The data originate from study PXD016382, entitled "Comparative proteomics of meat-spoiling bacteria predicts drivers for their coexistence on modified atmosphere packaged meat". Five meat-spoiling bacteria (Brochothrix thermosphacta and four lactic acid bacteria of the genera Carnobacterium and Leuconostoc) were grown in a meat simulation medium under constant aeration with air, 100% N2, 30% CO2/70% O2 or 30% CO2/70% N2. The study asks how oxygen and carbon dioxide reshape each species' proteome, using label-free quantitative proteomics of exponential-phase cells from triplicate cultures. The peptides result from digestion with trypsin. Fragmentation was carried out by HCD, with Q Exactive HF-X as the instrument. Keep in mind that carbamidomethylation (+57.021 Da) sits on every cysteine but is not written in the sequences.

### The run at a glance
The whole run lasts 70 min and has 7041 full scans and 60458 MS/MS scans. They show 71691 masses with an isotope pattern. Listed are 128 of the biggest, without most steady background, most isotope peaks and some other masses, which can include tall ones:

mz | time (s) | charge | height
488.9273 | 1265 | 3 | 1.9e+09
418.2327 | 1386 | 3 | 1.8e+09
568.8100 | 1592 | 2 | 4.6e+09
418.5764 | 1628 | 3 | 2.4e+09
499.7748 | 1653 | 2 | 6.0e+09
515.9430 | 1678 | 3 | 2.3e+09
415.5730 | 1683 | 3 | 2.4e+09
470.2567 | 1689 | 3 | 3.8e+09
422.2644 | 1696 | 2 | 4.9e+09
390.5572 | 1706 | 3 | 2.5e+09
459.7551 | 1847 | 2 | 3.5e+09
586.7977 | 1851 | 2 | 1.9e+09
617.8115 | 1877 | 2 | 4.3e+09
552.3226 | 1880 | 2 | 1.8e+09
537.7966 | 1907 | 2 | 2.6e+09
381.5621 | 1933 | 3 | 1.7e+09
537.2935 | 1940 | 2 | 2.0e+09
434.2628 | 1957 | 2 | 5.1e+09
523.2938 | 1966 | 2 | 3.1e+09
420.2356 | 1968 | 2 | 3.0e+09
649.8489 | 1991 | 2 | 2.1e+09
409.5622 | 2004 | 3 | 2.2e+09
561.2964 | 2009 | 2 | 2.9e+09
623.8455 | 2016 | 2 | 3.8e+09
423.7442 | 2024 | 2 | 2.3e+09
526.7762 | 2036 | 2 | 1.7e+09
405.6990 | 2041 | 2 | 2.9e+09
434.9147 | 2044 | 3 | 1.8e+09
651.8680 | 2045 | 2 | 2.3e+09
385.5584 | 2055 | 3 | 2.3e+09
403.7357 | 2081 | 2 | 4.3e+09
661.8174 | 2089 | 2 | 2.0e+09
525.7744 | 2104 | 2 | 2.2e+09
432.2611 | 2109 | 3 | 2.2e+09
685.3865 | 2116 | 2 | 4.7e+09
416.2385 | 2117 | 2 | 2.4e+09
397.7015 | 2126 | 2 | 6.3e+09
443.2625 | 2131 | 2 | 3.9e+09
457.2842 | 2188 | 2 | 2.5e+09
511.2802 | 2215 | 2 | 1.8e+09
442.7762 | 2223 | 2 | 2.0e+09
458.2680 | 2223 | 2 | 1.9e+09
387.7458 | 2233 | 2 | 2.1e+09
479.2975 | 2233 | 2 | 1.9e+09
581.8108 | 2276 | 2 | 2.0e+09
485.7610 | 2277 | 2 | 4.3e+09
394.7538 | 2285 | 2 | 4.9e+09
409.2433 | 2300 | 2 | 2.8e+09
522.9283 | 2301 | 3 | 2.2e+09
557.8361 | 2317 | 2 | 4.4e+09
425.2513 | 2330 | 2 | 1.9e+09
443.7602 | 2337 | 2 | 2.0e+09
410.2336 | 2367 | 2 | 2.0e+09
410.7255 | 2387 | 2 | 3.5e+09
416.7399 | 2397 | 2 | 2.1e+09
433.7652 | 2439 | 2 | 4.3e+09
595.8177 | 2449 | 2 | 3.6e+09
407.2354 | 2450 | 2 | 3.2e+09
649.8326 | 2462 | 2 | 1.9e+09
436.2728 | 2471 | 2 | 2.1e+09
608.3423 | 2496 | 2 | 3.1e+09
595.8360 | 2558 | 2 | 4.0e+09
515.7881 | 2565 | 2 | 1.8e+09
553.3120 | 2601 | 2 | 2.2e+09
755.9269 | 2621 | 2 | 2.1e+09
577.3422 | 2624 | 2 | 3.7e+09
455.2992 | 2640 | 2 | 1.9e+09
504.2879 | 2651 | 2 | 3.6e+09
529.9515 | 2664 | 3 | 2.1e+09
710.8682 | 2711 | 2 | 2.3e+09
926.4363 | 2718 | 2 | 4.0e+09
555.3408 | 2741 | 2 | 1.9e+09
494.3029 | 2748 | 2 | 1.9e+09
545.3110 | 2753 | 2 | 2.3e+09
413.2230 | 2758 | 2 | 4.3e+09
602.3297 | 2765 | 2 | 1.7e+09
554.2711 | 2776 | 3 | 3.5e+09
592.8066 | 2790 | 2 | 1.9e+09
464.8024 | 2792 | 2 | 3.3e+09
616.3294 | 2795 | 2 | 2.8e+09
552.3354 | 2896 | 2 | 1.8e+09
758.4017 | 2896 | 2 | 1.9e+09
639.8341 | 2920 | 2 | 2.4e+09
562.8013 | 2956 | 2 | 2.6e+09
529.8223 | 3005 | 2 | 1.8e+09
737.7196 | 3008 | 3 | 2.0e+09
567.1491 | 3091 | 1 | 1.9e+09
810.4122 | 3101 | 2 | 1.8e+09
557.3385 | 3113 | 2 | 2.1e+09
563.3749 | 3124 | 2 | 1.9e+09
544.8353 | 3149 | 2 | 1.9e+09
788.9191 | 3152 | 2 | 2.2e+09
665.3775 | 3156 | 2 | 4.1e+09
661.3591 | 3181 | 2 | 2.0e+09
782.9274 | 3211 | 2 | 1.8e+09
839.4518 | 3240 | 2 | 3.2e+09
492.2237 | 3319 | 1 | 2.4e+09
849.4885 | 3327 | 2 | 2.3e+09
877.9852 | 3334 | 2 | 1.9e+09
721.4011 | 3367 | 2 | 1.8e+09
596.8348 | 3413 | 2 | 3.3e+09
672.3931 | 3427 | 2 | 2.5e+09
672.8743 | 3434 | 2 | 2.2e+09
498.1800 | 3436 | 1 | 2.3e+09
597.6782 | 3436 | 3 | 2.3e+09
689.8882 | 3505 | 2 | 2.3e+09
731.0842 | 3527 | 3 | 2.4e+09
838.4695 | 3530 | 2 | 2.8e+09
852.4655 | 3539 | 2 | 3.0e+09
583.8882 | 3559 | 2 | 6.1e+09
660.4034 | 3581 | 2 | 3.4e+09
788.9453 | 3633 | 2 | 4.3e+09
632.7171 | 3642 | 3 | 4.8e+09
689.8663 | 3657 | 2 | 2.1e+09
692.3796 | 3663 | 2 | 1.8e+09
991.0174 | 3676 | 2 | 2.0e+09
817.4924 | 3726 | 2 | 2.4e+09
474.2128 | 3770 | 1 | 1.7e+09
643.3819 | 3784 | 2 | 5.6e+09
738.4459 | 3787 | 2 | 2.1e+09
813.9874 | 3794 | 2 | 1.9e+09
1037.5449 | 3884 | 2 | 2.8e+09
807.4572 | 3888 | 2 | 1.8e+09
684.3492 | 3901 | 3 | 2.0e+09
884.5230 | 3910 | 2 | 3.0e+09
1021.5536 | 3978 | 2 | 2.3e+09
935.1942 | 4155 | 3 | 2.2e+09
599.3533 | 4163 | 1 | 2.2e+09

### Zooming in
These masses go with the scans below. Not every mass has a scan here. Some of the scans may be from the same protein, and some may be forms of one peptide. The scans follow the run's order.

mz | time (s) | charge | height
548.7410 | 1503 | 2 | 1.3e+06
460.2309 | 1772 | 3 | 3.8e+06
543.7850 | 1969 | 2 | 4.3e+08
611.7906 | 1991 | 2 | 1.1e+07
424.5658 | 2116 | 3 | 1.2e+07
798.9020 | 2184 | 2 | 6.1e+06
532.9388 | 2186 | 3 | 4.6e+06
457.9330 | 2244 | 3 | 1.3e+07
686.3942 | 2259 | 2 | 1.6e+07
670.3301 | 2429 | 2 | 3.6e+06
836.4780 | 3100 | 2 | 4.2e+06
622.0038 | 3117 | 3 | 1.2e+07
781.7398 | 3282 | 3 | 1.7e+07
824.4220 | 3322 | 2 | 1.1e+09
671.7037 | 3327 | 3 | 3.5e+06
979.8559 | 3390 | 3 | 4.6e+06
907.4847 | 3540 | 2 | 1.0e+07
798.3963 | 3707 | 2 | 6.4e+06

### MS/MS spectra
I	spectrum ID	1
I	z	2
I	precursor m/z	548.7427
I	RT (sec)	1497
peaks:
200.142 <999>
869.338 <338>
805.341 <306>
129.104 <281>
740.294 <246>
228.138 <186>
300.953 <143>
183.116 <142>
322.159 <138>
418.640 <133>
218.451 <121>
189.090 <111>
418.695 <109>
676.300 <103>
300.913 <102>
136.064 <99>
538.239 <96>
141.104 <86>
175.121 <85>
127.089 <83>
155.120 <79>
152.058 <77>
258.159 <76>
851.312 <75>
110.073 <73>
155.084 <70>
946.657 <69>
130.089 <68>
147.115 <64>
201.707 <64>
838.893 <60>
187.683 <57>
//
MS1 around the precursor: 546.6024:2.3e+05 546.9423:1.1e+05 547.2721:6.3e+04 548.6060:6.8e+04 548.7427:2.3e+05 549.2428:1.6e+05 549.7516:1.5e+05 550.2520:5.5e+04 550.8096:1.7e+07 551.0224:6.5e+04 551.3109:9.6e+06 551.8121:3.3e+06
Explained peaks: 175.12 -> y1, 200.14 -> a2, 228.14 -> b2, 258.16 -> y2-CH4SO, 322.16 -> y2, 538.24 -> y4, 676.30 -> y6-CH4SO, 740.29 -> y6, 805.34 -> y7-CH4SO, 869.34 -> y7
Ranking:
#1 NIESDTDM[+15.9949]R, probability 99%
Protein: Flotillin-like protein FloA (yqfA, A0A1D2LVS8)

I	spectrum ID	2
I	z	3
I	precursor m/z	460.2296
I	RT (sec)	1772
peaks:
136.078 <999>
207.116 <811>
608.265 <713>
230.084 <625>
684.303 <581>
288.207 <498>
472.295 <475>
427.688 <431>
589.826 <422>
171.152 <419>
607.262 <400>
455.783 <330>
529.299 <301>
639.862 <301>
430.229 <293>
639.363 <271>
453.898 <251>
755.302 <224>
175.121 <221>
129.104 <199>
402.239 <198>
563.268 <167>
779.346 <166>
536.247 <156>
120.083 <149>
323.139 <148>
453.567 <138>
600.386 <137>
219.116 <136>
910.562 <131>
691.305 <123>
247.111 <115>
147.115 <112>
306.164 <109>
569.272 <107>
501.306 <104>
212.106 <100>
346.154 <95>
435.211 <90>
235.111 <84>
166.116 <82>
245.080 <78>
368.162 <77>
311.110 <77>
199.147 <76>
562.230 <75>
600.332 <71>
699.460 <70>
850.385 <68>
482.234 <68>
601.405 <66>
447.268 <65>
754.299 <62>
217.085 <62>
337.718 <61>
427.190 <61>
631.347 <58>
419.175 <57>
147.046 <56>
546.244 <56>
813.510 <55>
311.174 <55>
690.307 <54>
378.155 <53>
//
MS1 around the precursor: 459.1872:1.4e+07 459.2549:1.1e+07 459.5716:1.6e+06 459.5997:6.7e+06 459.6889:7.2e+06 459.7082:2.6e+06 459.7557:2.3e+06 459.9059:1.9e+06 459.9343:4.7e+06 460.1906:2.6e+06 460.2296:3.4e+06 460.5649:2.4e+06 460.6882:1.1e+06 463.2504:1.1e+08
Explained peaks: 175.12 -> y1, 306.16 -> y2, 430.23 -> b4, 435.21 -> y3, 501.31 -> a5, 529.30 -> b5, 546.24 -> y4-NH3, 563.27 -> y4, 600.33 -> b6, 779.35 -> y6, 850.39 -> y7
Ranking:
#1 RAMAVASEQEMR, probability 90%
Protein: Flotillin-like protein FloA (yqfA, A0A1D2LVS8)

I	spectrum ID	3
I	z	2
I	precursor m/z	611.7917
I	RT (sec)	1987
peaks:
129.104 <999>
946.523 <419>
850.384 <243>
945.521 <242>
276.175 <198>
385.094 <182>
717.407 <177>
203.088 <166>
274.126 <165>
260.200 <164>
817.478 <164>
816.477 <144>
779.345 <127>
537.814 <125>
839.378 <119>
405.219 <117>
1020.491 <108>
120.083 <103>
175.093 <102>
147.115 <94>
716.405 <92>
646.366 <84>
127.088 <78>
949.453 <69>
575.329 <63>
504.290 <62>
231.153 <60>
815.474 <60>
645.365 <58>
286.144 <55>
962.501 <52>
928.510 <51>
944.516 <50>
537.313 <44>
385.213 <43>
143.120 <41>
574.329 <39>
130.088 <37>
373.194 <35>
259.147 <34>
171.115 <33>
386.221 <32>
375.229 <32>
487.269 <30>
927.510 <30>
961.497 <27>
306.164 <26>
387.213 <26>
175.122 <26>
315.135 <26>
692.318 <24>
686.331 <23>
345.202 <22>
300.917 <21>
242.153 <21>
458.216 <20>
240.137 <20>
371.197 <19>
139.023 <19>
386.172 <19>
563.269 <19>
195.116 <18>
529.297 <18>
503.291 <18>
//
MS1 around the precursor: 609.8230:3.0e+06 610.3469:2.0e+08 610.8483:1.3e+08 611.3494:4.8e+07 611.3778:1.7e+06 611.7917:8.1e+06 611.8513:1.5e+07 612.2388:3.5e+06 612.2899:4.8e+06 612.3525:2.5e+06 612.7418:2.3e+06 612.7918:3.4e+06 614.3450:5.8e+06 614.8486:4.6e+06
Against scan 2, the neutral mass is about 156.10 Da lighter. The peaks in common include scan 2's y1, y2, y4, y6 and y7. Shifted by that mass: scan 2's b4 to 274.13 (b3 here), b5 to 373.19 (b4 here).
Explained peaks: 175.09 -> a2, 175.12 -> y1, 203.09 -> b2, 274.13 -> b3, 306.16 -> y2, 345.20 -> a4, 373.19 -> b4, 563.27 -> y4, 692.32 -> y5, 779.35 -> y6, 850.38 -> y7, 949.45 -> y8, 1020.49 -> y9
Ranking:
#1 AMAVASEQEMR, probability 99%
Protein: Flotillin-like protein FloA (yqfA, A0A1D2LVS8)
Probably co-isolated: FKEVAAAQDIK, 2+, precursor 610.35. Ions: 147.12 -> y1, 260.20 -> y2, 276.18 -> b2, 375.23 -> y3, 405.22 -> b3, 503.29 -> y4, 504.29 -> b4, 574.33 -> y5, 575.33 -> b5, 645.37 -> y6, 646.37 -> b6, 716.41 -> y7, 717.41 -> b7, 815.47 -> y8, 944.52 -> y9

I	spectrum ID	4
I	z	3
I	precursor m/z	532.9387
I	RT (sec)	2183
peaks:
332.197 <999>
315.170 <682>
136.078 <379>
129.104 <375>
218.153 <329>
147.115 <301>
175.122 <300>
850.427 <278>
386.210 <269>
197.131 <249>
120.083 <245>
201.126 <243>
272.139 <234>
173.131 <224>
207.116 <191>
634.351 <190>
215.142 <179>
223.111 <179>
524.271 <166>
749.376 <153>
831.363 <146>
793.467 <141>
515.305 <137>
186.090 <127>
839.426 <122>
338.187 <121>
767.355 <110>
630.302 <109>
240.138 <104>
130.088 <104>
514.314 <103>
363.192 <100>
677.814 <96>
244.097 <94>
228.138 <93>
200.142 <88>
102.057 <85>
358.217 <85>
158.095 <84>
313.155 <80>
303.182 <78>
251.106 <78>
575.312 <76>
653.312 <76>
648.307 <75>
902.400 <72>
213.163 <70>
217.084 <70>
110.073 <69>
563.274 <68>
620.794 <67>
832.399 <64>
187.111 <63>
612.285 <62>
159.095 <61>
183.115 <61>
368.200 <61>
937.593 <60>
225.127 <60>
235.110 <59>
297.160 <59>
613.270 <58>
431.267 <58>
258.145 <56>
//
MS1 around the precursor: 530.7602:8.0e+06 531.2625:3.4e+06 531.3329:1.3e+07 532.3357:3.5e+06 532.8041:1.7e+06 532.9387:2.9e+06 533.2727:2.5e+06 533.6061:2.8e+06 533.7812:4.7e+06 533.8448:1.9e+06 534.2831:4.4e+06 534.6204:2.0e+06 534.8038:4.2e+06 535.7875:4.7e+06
Explained peaks: 102.06 -> a1, 120.08 -> imm(F), 129.10 -> y1-H2O, 130.09 -> y1-NH3, 147.12 -> y1, 240.14 -> b2-H2O, 258.15 -> b2, 363.19 -> y3, 630.30 -> b5-H2O, 634.35 -> y6, 648.31 -> b5, 749.38 -> y7, 850.43 -> y8
Ranking:
#1 EKDQFVTDGTLSEK, probability 98%
Protein: Uncharacterized protein (BTBSAS_80039, A0A1D2LHG5)

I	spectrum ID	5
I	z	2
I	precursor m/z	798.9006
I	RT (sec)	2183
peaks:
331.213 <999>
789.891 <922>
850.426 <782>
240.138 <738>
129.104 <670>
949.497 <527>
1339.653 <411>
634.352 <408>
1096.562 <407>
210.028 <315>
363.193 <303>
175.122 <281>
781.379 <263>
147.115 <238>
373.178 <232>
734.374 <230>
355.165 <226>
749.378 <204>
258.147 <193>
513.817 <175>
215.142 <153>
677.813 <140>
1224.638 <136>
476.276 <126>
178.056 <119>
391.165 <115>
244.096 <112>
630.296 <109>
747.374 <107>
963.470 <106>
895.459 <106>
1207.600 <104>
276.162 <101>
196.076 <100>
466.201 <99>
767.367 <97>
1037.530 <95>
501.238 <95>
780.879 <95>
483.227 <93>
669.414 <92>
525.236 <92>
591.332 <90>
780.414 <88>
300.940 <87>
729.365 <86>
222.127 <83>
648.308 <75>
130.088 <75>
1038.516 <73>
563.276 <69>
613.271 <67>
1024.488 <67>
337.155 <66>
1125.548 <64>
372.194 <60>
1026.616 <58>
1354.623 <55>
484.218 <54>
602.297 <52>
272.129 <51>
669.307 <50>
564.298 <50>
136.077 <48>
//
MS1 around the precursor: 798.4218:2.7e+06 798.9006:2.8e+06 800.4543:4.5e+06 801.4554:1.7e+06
The same neutral mass as scan 4, in a different charge state and at about the same time. Recurring here: scan 4's b2, b5, y1, y3, y6, y7 and y8.
Explained peaks: 129.10 -> y1-H2O, 130.09 -> y1-NH3, 147.12 -> y1, 215.14 -> internal TL, 240.14 -> b2-H2O, 244.10 -> internal DQ, 258.15 -> b2, 276.16 -> y2, 355.17 -> b3-H2O, 363.19 -> y3, 372.19 -> internal KDQ, 373.18 -> b3, 391.17 -> internal DQF, 476.28 -> y4, 483.23 -> b4-H2O, 501.24 -> b4, 630.30 -> b5-H2O, 634.35 -> y6, 648.31 -> b5, 729.37 -> b6-H2O, 734.37 -> y13²⁺, 747.37 -> b6, 749.38 -> y7, 789.89 -> precursor-H2O²⁺, 850.43 -> y8, 949.50 -> y9, 1096.56 -> y10, 1207.60 -> y11-NH3, 1224.64 -> y11, 1339.65 -> y12
Ranking:
#1 EKDQFVTDGTLSEK, probability 99%
Protein: Uncharacterized protein (BTBSAS_80039, A0A1D2LHG5)

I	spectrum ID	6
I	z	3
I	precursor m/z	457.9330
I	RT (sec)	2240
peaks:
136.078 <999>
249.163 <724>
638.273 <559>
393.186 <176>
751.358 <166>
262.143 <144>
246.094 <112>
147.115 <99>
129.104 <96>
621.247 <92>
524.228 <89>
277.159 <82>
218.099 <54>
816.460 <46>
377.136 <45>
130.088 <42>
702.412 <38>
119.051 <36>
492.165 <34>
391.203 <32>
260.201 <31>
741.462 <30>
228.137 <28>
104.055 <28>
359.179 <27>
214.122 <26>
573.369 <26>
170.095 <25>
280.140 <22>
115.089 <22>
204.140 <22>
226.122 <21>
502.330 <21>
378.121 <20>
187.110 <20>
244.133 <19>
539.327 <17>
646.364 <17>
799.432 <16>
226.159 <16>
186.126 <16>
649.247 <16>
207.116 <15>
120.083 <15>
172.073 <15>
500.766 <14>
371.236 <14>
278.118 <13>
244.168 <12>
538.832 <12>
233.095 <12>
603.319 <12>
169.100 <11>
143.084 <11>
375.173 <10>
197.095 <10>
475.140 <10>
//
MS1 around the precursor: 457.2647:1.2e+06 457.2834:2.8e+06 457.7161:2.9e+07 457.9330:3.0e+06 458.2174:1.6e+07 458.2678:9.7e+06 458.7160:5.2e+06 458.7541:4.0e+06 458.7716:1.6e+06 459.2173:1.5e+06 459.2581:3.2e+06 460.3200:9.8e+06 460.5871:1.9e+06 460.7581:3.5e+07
Explained peaks: 130.09 -> y1-NH3, 136.08 -> imm(Y), 147.12 -> y1, 260.20 -> y2, 278.12 -> b2, 538.83 -> y10-H2O²⁺, 539.33 -> y10-NH3²⁺, 741.46 -> y7
Ranking:
#1 YNQPKPEIAALK, probability 90%
Protein: Uncharacterized protein (BTBSAS_80039, A0A1D2LHG5)

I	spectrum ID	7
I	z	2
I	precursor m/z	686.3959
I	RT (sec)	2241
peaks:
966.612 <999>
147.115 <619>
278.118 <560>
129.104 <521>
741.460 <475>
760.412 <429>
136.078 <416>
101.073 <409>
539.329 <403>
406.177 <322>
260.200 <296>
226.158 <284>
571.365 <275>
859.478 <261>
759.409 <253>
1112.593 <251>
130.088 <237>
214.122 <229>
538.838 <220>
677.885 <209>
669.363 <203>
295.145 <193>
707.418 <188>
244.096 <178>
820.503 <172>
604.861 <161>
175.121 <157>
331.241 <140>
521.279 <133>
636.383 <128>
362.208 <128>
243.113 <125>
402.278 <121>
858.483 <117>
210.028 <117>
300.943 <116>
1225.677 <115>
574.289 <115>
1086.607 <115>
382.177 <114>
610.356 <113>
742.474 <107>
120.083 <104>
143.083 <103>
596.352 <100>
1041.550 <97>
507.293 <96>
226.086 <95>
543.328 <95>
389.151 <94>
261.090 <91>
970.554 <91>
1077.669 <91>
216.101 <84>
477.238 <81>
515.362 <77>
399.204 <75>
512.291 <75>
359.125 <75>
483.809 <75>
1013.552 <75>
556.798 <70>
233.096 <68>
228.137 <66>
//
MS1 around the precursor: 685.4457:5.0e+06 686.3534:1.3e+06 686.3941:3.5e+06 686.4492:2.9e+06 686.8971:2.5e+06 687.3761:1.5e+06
The same neutral mass as scan 6, in a different charge state and at about the same time. Shared peaks include scan 6's b2, y1, y2 and y7.
Explained peaks: 101.07 -> imm(Q), 129.10 -> y1-H2O, 130.09 -> y1-NH3, 136.08 -> imm(Y), 147.12 -> y1, 226.16 -> internal PK, 243.11 -> internal NQ, 260.20 -> y2, 261.09 -> b2-NH3, 278.12 -> b2, 331.24 -> y3, 389.15 -> b3-NH3, 402.28 -> y4, 406.18 -> b3, 483.81 -> y9²⁺, 515.36 -> y5, 521.28 -> b9²⁺, 538.84 -> y10-H2O²⁺, 539.33 -> y10-NH3²⁺, 556.80 -> b10²⁺, 596.35 -> y11-NH3²⁺, 604.86 -> y11²⁺, 636.38 -> internal PKPEIA, 677.89 -> precursor-NH3²⁺, 741.46 -> y7, 966.61 -> y9, 1013.55 -> a9, 1041.55 -> b9, 1112.59 -> b10, 1225.68 -> b11
Ranking:
#1 YNQPKPEIAALK, probability 99%
Protein: Uncharacterized protein (BTBSAS_80039, A0A1D2LHG5)
Probably co-isolated: AAAANIVPNTTGAAK, 2+, precursor 685.39. Ions: 143.08 -> b2, 214.12 -> b3, 399.20 -> b5, 512.29 -> b6, 759.41 -> y8, 858.48 -> y9

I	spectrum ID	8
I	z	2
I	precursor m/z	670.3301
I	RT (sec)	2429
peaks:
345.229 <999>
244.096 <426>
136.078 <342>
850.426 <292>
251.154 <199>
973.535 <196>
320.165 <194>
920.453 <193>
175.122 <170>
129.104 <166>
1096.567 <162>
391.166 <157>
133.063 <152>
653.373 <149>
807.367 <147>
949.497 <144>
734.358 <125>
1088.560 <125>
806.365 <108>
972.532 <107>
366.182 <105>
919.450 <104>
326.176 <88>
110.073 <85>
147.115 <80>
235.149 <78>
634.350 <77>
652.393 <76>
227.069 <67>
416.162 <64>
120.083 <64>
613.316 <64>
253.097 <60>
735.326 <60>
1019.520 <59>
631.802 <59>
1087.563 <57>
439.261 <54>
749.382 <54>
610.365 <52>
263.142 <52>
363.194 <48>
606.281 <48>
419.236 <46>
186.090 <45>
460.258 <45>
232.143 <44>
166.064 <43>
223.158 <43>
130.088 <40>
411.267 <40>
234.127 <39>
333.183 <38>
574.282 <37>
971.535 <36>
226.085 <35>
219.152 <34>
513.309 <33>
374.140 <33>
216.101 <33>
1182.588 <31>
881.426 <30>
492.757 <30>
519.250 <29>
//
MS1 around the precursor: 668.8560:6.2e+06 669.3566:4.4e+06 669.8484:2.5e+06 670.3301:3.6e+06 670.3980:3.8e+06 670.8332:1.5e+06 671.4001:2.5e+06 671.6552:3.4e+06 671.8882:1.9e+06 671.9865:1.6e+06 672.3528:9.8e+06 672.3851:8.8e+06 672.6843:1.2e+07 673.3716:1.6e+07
Against scan 5, this peptide measures about 257.14 Da lighter. Recurring here: that scan's y1, y3, y6, y7, y8, y9 and y10. Shifted by that mass: scan 5's b4 to 244.10 (b2 here), b5 to 391.17 (b3 here).
Explained peaks: 120.08 -> imm(F), 129.10 -> y1-H2O, 130.09 -> y1-NH3, 147.12 -> y1, 216.10 -> a2, 226.09 -> b2-H2O, 227.07 -> b2-NH3, 244.10 -> b2, 363.19 -> y3, 374.14 -> b3-NH3, 391.17 -> b3, 634.35 -> y6, 749.38 -> y7, 850.43 -> y8, 949.50 -> y9, 1096.57 -> y10
Ranking:
#1 DQFVTDGTLSEK, probability 99%
Protein: Uncharacterized protein (BTBSAS_80039, A0A1D2LHG5)

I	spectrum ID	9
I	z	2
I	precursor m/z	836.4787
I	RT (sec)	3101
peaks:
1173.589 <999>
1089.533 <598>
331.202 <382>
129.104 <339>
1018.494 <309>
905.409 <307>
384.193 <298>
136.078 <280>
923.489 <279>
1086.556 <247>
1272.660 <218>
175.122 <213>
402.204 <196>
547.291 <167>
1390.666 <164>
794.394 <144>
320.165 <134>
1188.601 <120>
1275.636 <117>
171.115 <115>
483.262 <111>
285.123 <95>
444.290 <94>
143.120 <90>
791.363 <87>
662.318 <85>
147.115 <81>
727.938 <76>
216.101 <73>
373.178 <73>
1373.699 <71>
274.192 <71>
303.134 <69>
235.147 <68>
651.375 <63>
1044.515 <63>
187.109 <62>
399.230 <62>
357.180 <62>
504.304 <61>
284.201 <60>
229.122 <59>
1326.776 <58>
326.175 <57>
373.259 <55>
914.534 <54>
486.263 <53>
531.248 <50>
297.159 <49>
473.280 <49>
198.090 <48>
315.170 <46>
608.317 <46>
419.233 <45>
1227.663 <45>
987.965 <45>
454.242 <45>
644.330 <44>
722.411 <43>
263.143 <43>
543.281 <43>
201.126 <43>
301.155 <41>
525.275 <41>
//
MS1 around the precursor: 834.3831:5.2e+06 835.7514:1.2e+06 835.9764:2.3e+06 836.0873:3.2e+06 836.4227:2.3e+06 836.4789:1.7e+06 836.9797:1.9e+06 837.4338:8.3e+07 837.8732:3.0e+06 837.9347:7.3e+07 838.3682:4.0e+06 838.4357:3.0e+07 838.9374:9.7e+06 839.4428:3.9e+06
Explained peaks: 129.10 -> y1-H2O, 147.12 -> y1, 331.20 -> y3, 384.19 -> b4-H2O, 402.20 -> b4, 444.29 -> y4, 531.25 -> b5, 644.33 -> b6, 727.94 -> y13²⁺, 914.53 -> y8, 1227.66 -> b11, 1326.78 -> y12
Ranking:
#1 SEKGELIEEIVLPSK with an M+1 precursor, probability 99%
Protein: Cof-type HAD-IIB family hydrolase (CNY62_03875, A0A1D2L2V6)

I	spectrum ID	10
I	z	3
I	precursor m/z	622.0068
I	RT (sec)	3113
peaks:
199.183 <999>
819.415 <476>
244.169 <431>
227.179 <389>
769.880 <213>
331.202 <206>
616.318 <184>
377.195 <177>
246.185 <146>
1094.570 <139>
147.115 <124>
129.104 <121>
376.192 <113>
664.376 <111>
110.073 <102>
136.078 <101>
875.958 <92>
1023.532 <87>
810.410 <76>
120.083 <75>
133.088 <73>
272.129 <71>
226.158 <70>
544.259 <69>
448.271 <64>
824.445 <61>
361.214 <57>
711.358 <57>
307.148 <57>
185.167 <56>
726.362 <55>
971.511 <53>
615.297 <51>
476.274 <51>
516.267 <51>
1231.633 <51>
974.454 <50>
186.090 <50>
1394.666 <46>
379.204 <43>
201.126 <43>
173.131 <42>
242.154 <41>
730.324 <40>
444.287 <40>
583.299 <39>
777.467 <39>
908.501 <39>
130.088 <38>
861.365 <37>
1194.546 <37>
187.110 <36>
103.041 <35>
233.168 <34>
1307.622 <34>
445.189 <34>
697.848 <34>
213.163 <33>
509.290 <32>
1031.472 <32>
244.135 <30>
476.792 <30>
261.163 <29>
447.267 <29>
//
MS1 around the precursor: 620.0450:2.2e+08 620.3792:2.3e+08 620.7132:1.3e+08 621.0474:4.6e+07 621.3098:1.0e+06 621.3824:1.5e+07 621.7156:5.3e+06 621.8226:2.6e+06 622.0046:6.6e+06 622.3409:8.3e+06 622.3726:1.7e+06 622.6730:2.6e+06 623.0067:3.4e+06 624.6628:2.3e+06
Explained peaks: 110.07 -> imm(H), 129.10 -> y1-H2O, 130.09 -> y1-NH3, 136.08 -> imm(Y), 147.12 -> y1, 173.13 -> internal LS-CO, 185.17 -> internal IV-CO, 187.11 -> internal VS, 199.18 -> a2, 201.13 -> internal LS, 213.16 -> internal IV, 226.16 -> y2-H2O, 227.18 -> b2, 244.14 -> internal VSG, 244.17 -> y2, 331.20 -> y3, 444.29 -> y4, 445.19 -> internal SGYH, 447.27 -> internal IGYL, 616.32 -> y11²⁺, 664.38 -> y6, 697.85 -> y12²⁺, 726.36 -> y13²⁺, 769.88 -> y14²⁺, 777.47 -> y7, 810.41 -> y15-H2O²⁺, 819.42 -> y15²⁺, 875.96 -> y16²⁺, 908.50 -> y8, 1023.53 -> y9, 1094.57 -> y10, 1231.63 -> y11
Ranking:
#1 IIVSGYHADMIGYLSPK, probability 90%
Protein: Cof-type HAD-IIB family hydrolase (CNY62_03875, A0A1D2L2V6)

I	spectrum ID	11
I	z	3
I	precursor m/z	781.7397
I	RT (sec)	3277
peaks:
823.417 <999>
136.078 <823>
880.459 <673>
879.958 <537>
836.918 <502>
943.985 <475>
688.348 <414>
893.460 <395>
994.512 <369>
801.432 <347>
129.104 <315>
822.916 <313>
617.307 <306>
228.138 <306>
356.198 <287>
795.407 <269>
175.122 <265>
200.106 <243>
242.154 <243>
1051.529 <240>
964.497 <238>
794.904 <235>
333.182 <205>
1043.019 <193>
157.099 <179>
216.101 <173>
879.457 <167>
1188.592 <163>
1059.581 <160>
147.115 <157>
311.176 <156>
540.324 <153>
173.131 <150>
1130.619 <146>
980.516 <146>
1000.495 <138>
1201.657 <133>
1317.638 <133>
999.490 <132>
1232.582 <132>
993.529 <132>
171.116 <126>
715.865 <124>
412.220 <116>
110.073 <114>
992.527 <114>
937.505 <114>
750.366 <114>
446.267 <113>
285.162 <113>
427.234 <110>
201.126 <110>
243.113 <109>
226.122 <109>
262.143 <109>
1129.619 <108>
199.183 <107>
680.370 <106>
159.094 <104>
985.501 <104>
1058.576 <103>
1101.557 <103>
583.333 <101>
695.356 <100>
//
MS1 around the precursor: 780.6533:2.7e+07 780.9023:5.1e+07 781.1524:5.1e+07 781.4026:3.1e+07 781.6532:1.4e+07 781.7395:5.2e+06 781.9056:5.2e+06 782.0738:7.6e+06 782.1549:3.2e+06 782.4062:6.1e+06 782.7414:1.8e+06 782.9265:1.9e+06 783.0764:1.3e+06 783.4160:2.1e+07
Explained peaks: 110.07 -> imm(H), 136.08 -> imm(Y), 171.12 -> internal GL, 175.12 -> y1, 216.10 -> internal NT, 228.14 -> internal LN, 242.15 -> b3, 243.11 -> internal NQ, 285.16 -> internal GLN, 356.20 -> b4, 617.31 -> y6, 688.35 -> y7, 715.87 -> y13²⁺, 801.43 -> y8, 836.92 -> y15²⁺, 893.46 -> y16²⁺, 943.99 -> y17²⁺, 964.50 -> y9, 985.50 -> y18-H2O²⁺, 994.51 -> y18²⁺, 1043.02 -> y19-NH3²⁺, 1051.53 -> y19²⁺, 1101.56 -> y10, 1188.59 -> y11, 1317.64 -> y12
Ranking:
#1 AGLNTTINQLESHYLAGGNVDR, probability 99%
Protein: Flotillin-like protein FloA (yqfA, A0A1D2LVS8)

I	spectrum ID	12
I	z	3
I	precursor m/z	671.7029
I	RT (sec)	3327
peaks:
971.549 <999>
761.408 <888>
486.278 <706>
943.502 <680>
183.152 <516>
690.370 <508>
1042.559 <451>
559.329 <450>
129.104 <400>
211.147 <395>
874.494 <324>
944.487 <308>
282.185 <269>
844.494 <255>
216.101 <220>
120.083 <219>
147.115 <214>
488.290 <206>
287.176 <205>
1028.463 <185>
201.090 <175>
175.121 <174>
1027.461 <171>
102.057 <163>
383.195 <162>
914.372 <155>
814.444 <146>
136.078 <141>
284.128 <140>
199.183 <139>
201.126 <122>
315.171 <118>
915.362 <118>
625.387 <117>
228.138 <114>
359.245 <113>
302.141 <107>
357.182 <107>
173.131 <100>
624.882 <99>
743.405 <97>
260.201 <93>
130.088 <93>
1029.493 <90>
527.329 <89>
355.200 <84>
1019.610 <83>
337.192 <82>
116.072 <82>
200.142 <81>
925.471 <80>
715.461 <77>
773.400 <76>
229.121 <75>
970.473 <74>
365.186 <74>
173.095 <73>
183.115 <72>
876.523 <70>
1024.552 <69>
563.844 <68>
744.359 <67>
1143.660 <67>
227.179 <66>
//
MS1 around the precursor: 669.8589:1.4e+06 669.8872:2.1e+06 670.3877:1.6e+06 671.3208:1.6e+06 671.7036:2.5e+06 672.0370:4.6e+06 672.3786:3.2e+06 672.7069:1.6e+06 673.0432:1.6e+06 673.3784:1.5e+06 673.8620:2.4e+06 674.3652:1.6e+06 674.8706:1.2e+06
Explained peaks: 102.06 -> imm(E), 173.10 -> internal EA-CO, 175.12 -> y1, 183.12 -> b2-NH3, 183.15 -> internal PL-CO, 200.14 -> b2, 201.09 -> internal EA, 201.13 -> internal VE-CO, 211.15 -> internal PL, 229.12 -> internal VE, 282.19 -> b3-NH3, 359.25 -> y3, 486.28 -> y9²⁺, 488.29 -> y4, 527.33 -> b5, 559.33 -> y5, 690.37 -> y6, 743.41 -> b7, 761.41 -> y7, 814.44 -> b8, 874.49 -> y8, 925.47 -> b9-H2O, 971.55 -> y9, 1024.55 -> b10-H2O, 1042.56 -> b10
Ranking:
#1 AKVVESEAEVPLAMAEALR, probability 99%
Protein: Flotillin-like protein FloA (yqfA, A0A1D2LVS8)

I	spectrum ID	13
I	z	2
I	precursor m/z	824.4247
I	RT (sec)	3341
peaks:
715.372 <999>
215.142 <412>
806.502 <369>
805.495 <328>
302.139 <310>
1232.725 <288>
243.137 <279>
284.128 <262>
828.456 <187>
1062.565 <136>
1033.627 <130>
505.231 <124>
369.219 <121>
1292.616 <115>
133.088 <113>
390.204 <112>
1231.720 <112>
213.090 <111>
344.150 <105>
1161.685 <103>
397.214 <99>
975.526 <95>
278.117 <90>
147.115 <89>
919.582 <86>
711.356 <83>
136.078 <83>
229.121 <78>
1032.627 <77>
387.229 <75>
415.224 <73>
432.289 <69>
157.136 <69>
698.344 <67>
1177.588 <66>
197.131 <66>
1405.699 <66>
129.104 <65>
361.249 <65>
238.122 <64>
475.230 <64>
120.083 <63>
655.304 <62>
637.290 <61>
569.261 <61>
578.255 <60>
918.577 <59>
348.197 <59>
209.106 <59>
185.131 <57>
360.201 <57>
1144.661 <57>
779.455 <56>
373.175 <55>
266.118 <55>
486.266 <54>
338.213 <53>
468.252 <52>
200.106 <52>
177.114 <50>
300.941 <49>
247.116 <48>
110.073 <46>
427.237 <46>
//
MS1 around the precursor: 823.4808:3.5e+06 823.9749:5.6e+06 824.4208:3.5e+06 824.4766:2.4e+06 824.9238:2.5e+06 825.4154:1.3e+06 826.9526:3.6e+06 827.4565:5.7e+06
Explained peaks: 120.08 -> imm(F), 129.10 -> y1-H2O, 147.12 -> y1, 215.14 -> a2, 243.14 -> b2, 338.21 -> b3-H2O, 344.15 -> internal LDD, 348.20 -> internal SFI, 373.18 -> y3-NH3, 390.20 -> y3, 505.23 -> y4, 569.26 -> internal PIDNE, 655.30 -> b6-H2O, 698.34 -> y6-NH3, 715.37 -> y6, 828.46 -> y7, 975.53 -> y8, 1062.57 -> y9, 1177.59 -> y10, 1292.62 -> y11, 1405.70 -> y12
Ranking:
#1 EILDDSFIPIDNEK, probability 99%
Protein: a variant or close relative of L-lactate dehydrogenase (ldh, A0A2X0QQL6)
Probably co-isolated: ETAIAQNIPYLATIK, 2+, precursor 823.47. Ions: 302.14 -> b3, 361.25 -> y3, 415.22 -> b4, 432.29 -> y4, 486.27 -> b5, 805.50 -> y7, 918.58 -> y8, 1032.63 -> y9, 1231.72 -> y11

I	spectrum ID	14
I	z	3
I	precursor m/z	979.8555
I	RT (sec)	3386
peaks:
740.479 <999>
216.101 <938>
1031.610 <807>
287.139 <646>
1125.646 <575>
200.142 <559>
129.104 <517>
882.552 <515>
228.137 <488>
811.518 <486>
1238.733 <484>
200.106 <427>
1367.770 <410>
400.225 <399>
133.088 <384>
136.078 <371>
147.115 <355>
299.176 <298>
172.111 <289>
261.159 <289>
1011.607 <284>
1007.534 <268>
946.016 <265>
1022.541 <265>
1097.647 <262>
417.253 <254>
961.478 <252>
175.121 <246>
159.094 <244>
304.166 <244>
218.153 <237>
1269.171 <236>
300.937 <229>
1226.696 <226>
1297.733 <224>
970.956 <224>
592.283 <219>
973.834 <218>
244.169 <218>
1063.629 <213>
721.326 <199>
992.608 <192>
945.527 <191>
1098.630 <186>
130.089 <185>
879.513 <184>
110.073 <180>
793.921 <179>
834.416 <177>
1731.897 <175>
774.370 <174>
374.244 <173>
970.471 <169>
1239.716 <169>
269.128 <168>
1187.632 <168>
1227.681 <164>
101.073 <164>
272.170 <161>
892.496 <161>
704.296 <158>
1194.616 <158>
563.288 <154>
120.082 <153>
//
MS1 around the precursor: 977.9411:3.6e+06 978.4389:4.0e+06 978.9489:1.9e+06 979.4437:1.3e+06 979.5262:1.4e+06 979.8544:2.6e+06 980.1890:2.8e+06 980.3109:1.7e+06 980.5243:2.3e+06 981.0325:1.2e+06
Explained peaks: 129.10 -> y1-H2O, 130.09 -> y1-NH3, 136.08 -> imm(Y), 147.12 -> y1, 216.10 -> b2, 228.14 -> internal GVA, 261.16 -> y2, 269.13 -> b3-H2O, 287.14 -> b3, 374.24 -> y3, 400.23 -> b4, 563.29 -> b5, 879.51 -> y7, 1022.54 -> y18²⁺, 1063.63 -> y9, 1187.63 -> y21²⁺, 1226.70 -> y10, 1269.17 -> y22²⁺, 1297.73 -> y11
Ranking:
#1 NTALYTTKPNYESGVAYAIDKYVLNK with an M+1 precursor, probability 90%
Protein: Cof-type HAD-IIB family hydrolase (CNY62_03875, A0A1D2L2V6)

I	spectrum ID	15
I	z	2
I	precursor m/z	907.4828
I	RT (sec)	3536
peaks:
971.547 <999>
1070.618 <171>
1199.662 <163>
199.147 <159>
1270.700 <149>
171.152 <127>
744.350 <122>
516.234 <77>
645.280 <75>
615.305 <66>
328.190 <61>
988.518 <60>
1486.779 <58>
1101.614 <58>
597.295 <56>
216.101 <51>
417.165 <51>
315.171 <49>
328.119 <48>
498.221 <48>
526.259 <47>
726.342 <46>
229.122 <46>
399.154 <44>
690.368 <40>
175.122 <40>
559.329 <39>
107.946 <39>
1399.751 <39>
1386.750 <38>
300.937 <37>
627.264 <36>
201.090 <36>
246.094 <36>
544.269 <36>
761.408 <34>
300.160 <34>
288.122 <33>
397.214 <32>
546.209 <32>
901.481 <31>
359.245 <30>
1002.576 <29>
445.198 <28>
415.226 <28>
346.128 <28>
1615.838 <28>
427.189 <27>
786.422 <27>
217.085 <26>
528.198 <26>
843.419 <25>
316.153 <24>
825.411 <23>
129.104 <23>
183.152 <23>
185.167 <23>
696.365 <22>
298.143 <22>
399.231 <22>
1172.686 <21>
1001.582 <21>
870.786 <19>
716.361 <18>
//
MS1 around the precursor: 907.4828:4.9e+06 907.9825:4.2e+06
Against scan 12, the neutral mass is about 199.14 Da lighter. Shared peaks include that scan's y1, y3, y5, y6, y7 and y9. Shifted by that mass: that scan's b5 to 328.19 (b3 here), b7 to 544.27 (b5 here), b8 to 615.31 (b6 here), b10 to 843.42 (b8 here).
Explained peaks: 171.15 -> a2, 175.12 -> y1, 199.15 -> b2, 201.09 -> internal EA, 217.09 -> internal ES, 229.12 -> internal VE, 288.12 -> internal SEA, 298.14 -> internal VES-H2O, 300.16 -> internal AEV, 316.15 -> internal VES, 328.12 -> internal ESE-H2O, 328.19 -> b3, 346.13 -> internal ESE, 359.25 -> y3, 397.21 -> b4-H2O, 415.23 -> b4, 417.17 -> internal ESEA, 445.20 -> internal VESE, 526.26 -> b5-H2O, 544.27 -> b5, 559.33 -> y5, 597.30 -> b6-H2O, 615.31 -> b6, 690.37 -> y6, 716.36 -> a7, 726.34 -> b7-H2O, 744.35 -> b7, 761.41 -> y7, 825.41 -> b8-H2O, 843.42 -> b8, 971.55 -> y9, 1070.62 -> y10, 1199.66 -> y11, 1270.70 -> y12, 1399.75 -> y13, 1486.78 -> y14
Ranking:
#1 VVESEAEVPLAMAEALR, probability 99%
Protein: Flotillin-like protein FloA (yqfA, A0A1D2LVS8)

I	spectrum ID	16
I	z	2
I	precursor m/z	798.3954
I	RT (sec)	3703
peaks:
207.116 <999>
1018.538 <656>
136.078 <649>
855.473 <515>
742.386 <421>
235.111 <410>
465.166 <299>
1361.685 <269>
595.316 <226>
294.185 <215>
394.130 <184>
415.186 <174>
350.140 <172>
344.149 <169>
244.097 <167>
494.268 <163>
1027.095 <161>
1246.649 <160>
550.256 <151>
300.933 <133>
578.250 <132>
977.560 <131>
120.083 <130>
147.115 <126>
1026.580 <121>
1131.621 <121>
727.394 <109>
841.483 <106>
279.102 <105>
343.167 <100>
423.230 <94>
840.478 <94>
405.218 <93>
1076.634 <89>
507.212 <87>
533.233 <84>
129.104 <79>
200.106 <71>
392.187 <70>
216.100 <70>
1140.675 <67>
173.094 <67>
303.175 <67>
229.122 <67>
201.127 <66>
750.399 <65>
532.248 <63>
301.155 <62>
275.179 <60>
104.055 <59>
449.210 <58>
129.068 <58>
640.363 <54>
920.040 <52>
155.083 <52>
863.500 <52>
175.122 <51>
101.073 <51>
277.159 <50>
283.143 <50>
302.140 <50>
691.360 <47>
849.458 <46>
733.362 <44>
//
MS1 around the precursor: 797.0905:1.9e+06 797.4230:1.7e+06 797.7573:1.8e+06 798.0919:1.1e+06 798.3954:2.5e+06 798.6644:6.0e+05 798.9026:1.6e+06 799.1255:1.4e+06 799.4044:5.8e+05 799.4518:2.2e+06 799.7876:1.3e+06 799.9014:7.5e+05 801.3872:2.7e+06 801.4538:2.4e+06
Explained peaks: 120.08 -> imm(F), 129.10 -> y1-H2O, 136.08 -> imm(Y), 147.12 -> y1, 155.08 -> internal TA-H2O, 173.09 -> internal TA, 201.13 -> internal DL-CO, 207.12 -> a2, 229.12 -> internal DL, 235.11 -> b2, 277.16 -> y2-NH3, 279.10 -> internal YD, 294.19 -> y2, 302.14 -> internal TAE, 344.15 -> internal DDL, 350.14 -> b3, 392.19 -> internal DLY, 394.13 -> internal YDD, 405.22 -> y3-H2O, 423.23 -> y3, 449.21 -> internal FTAE, 465.17 -> b4, 494.27 -> y4, 507.21 -> internal YDDL, 550.26 -> a5, 578.25 -> b5, 595.32 -> y5, 742.39 -> y6, 855.47 -> y7, 1018.54 -> y8, 1131.62 -> y9, 1246.65 -> y10, 1361.69 -> y11
Ranking:
#1 AYDDLYLFTAEFK, probability 99%
Protein: Uncharacterized protein (BTBSAS_80039, A0A1D2LHG5)

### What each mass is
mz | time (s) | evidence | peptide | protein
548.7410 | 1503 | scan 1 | NIESDTDM[+15.9949]R | yqfA
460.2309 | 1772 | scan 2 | RAMAVASEQEMR | yqfA
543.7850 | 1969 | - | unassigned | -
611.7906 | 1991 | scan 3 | AMAVASEQEMR | yqfA
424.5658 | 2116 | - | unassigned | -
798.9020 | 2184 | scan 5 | EKDQFVTDGTLSEK | Uncharacterized protein (A0A1D2LHG5)
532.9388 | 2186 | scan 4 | EKDQFVTDGTLSEK | Uncharacterized protein (A0A1D2LHG5)
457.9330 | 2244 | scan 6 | YNQPKPEIAALK | Uncharacterized protein (A0A1D2LHG5)
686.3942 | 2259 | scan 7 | YNQPKPEIAALK | Uncharacterized protein (A0A1D2LHG5)
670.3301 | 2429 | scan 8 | DQFVTDGTLSEK | Uncharacterized protein (A0A1D2LHG5)
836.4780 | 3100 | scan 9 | SEKGELIEEIVLPSK with an M+1 precursor | Cof-type HAD-IIB family hydrolase (A0A1D2L2V6)
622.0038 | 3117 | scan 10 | IIVSGYHADMIGYLSPK | Cof-type HAD-IIB family hydrolase (A0A1D2L2V6)
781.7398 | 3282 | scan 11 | AGLNTTINQLESHYLAGGNVDR | yqfA
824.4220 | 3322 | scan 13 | EILDDSFIPIDNEK | a variant or close relative of ldh
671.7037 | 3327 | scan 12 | AKVVESEAEVPLAMAEALR | yqfA
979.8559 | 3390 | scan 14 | NTALYTTKPNYESGVAYAIDKYVLNK with an M+1 precursor | Cof-type HAD-IIB family hydrolase (A0A1D2L2V6)
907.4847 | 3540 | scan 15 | VVESEAEVPLAMAEALR | yqfA
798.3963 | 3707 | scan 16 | AYDDLYLFTAEFK | Uncharacterized protein (A0A1D2LHG5)

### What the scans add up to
- Scans 1, 2, 3, 11, 12 and 15: 6 peptides of Flotillin-like protein FloA (yqfA, A0A1D2LVS8). These scans cover residues 72-93, 258-269, 277-295 and 309-317 of its 335 residues.
- Scans 4, 5, 6, 7, 8 and 16: 4 peptides of Uncharacterized protein (BTBSAS_80039, A0A1D2LHG5). These scans cover residues 134-147 and 181-205 of its 209 residues.
- Scans 9, 10 and 14: 3 peptides of Cof-type HAD-IIB family hydrolase (CNY62_03875, A0A1D2L2V6). These scans cover residues 73-87, 173-189 and 264-289 of its 290 residues.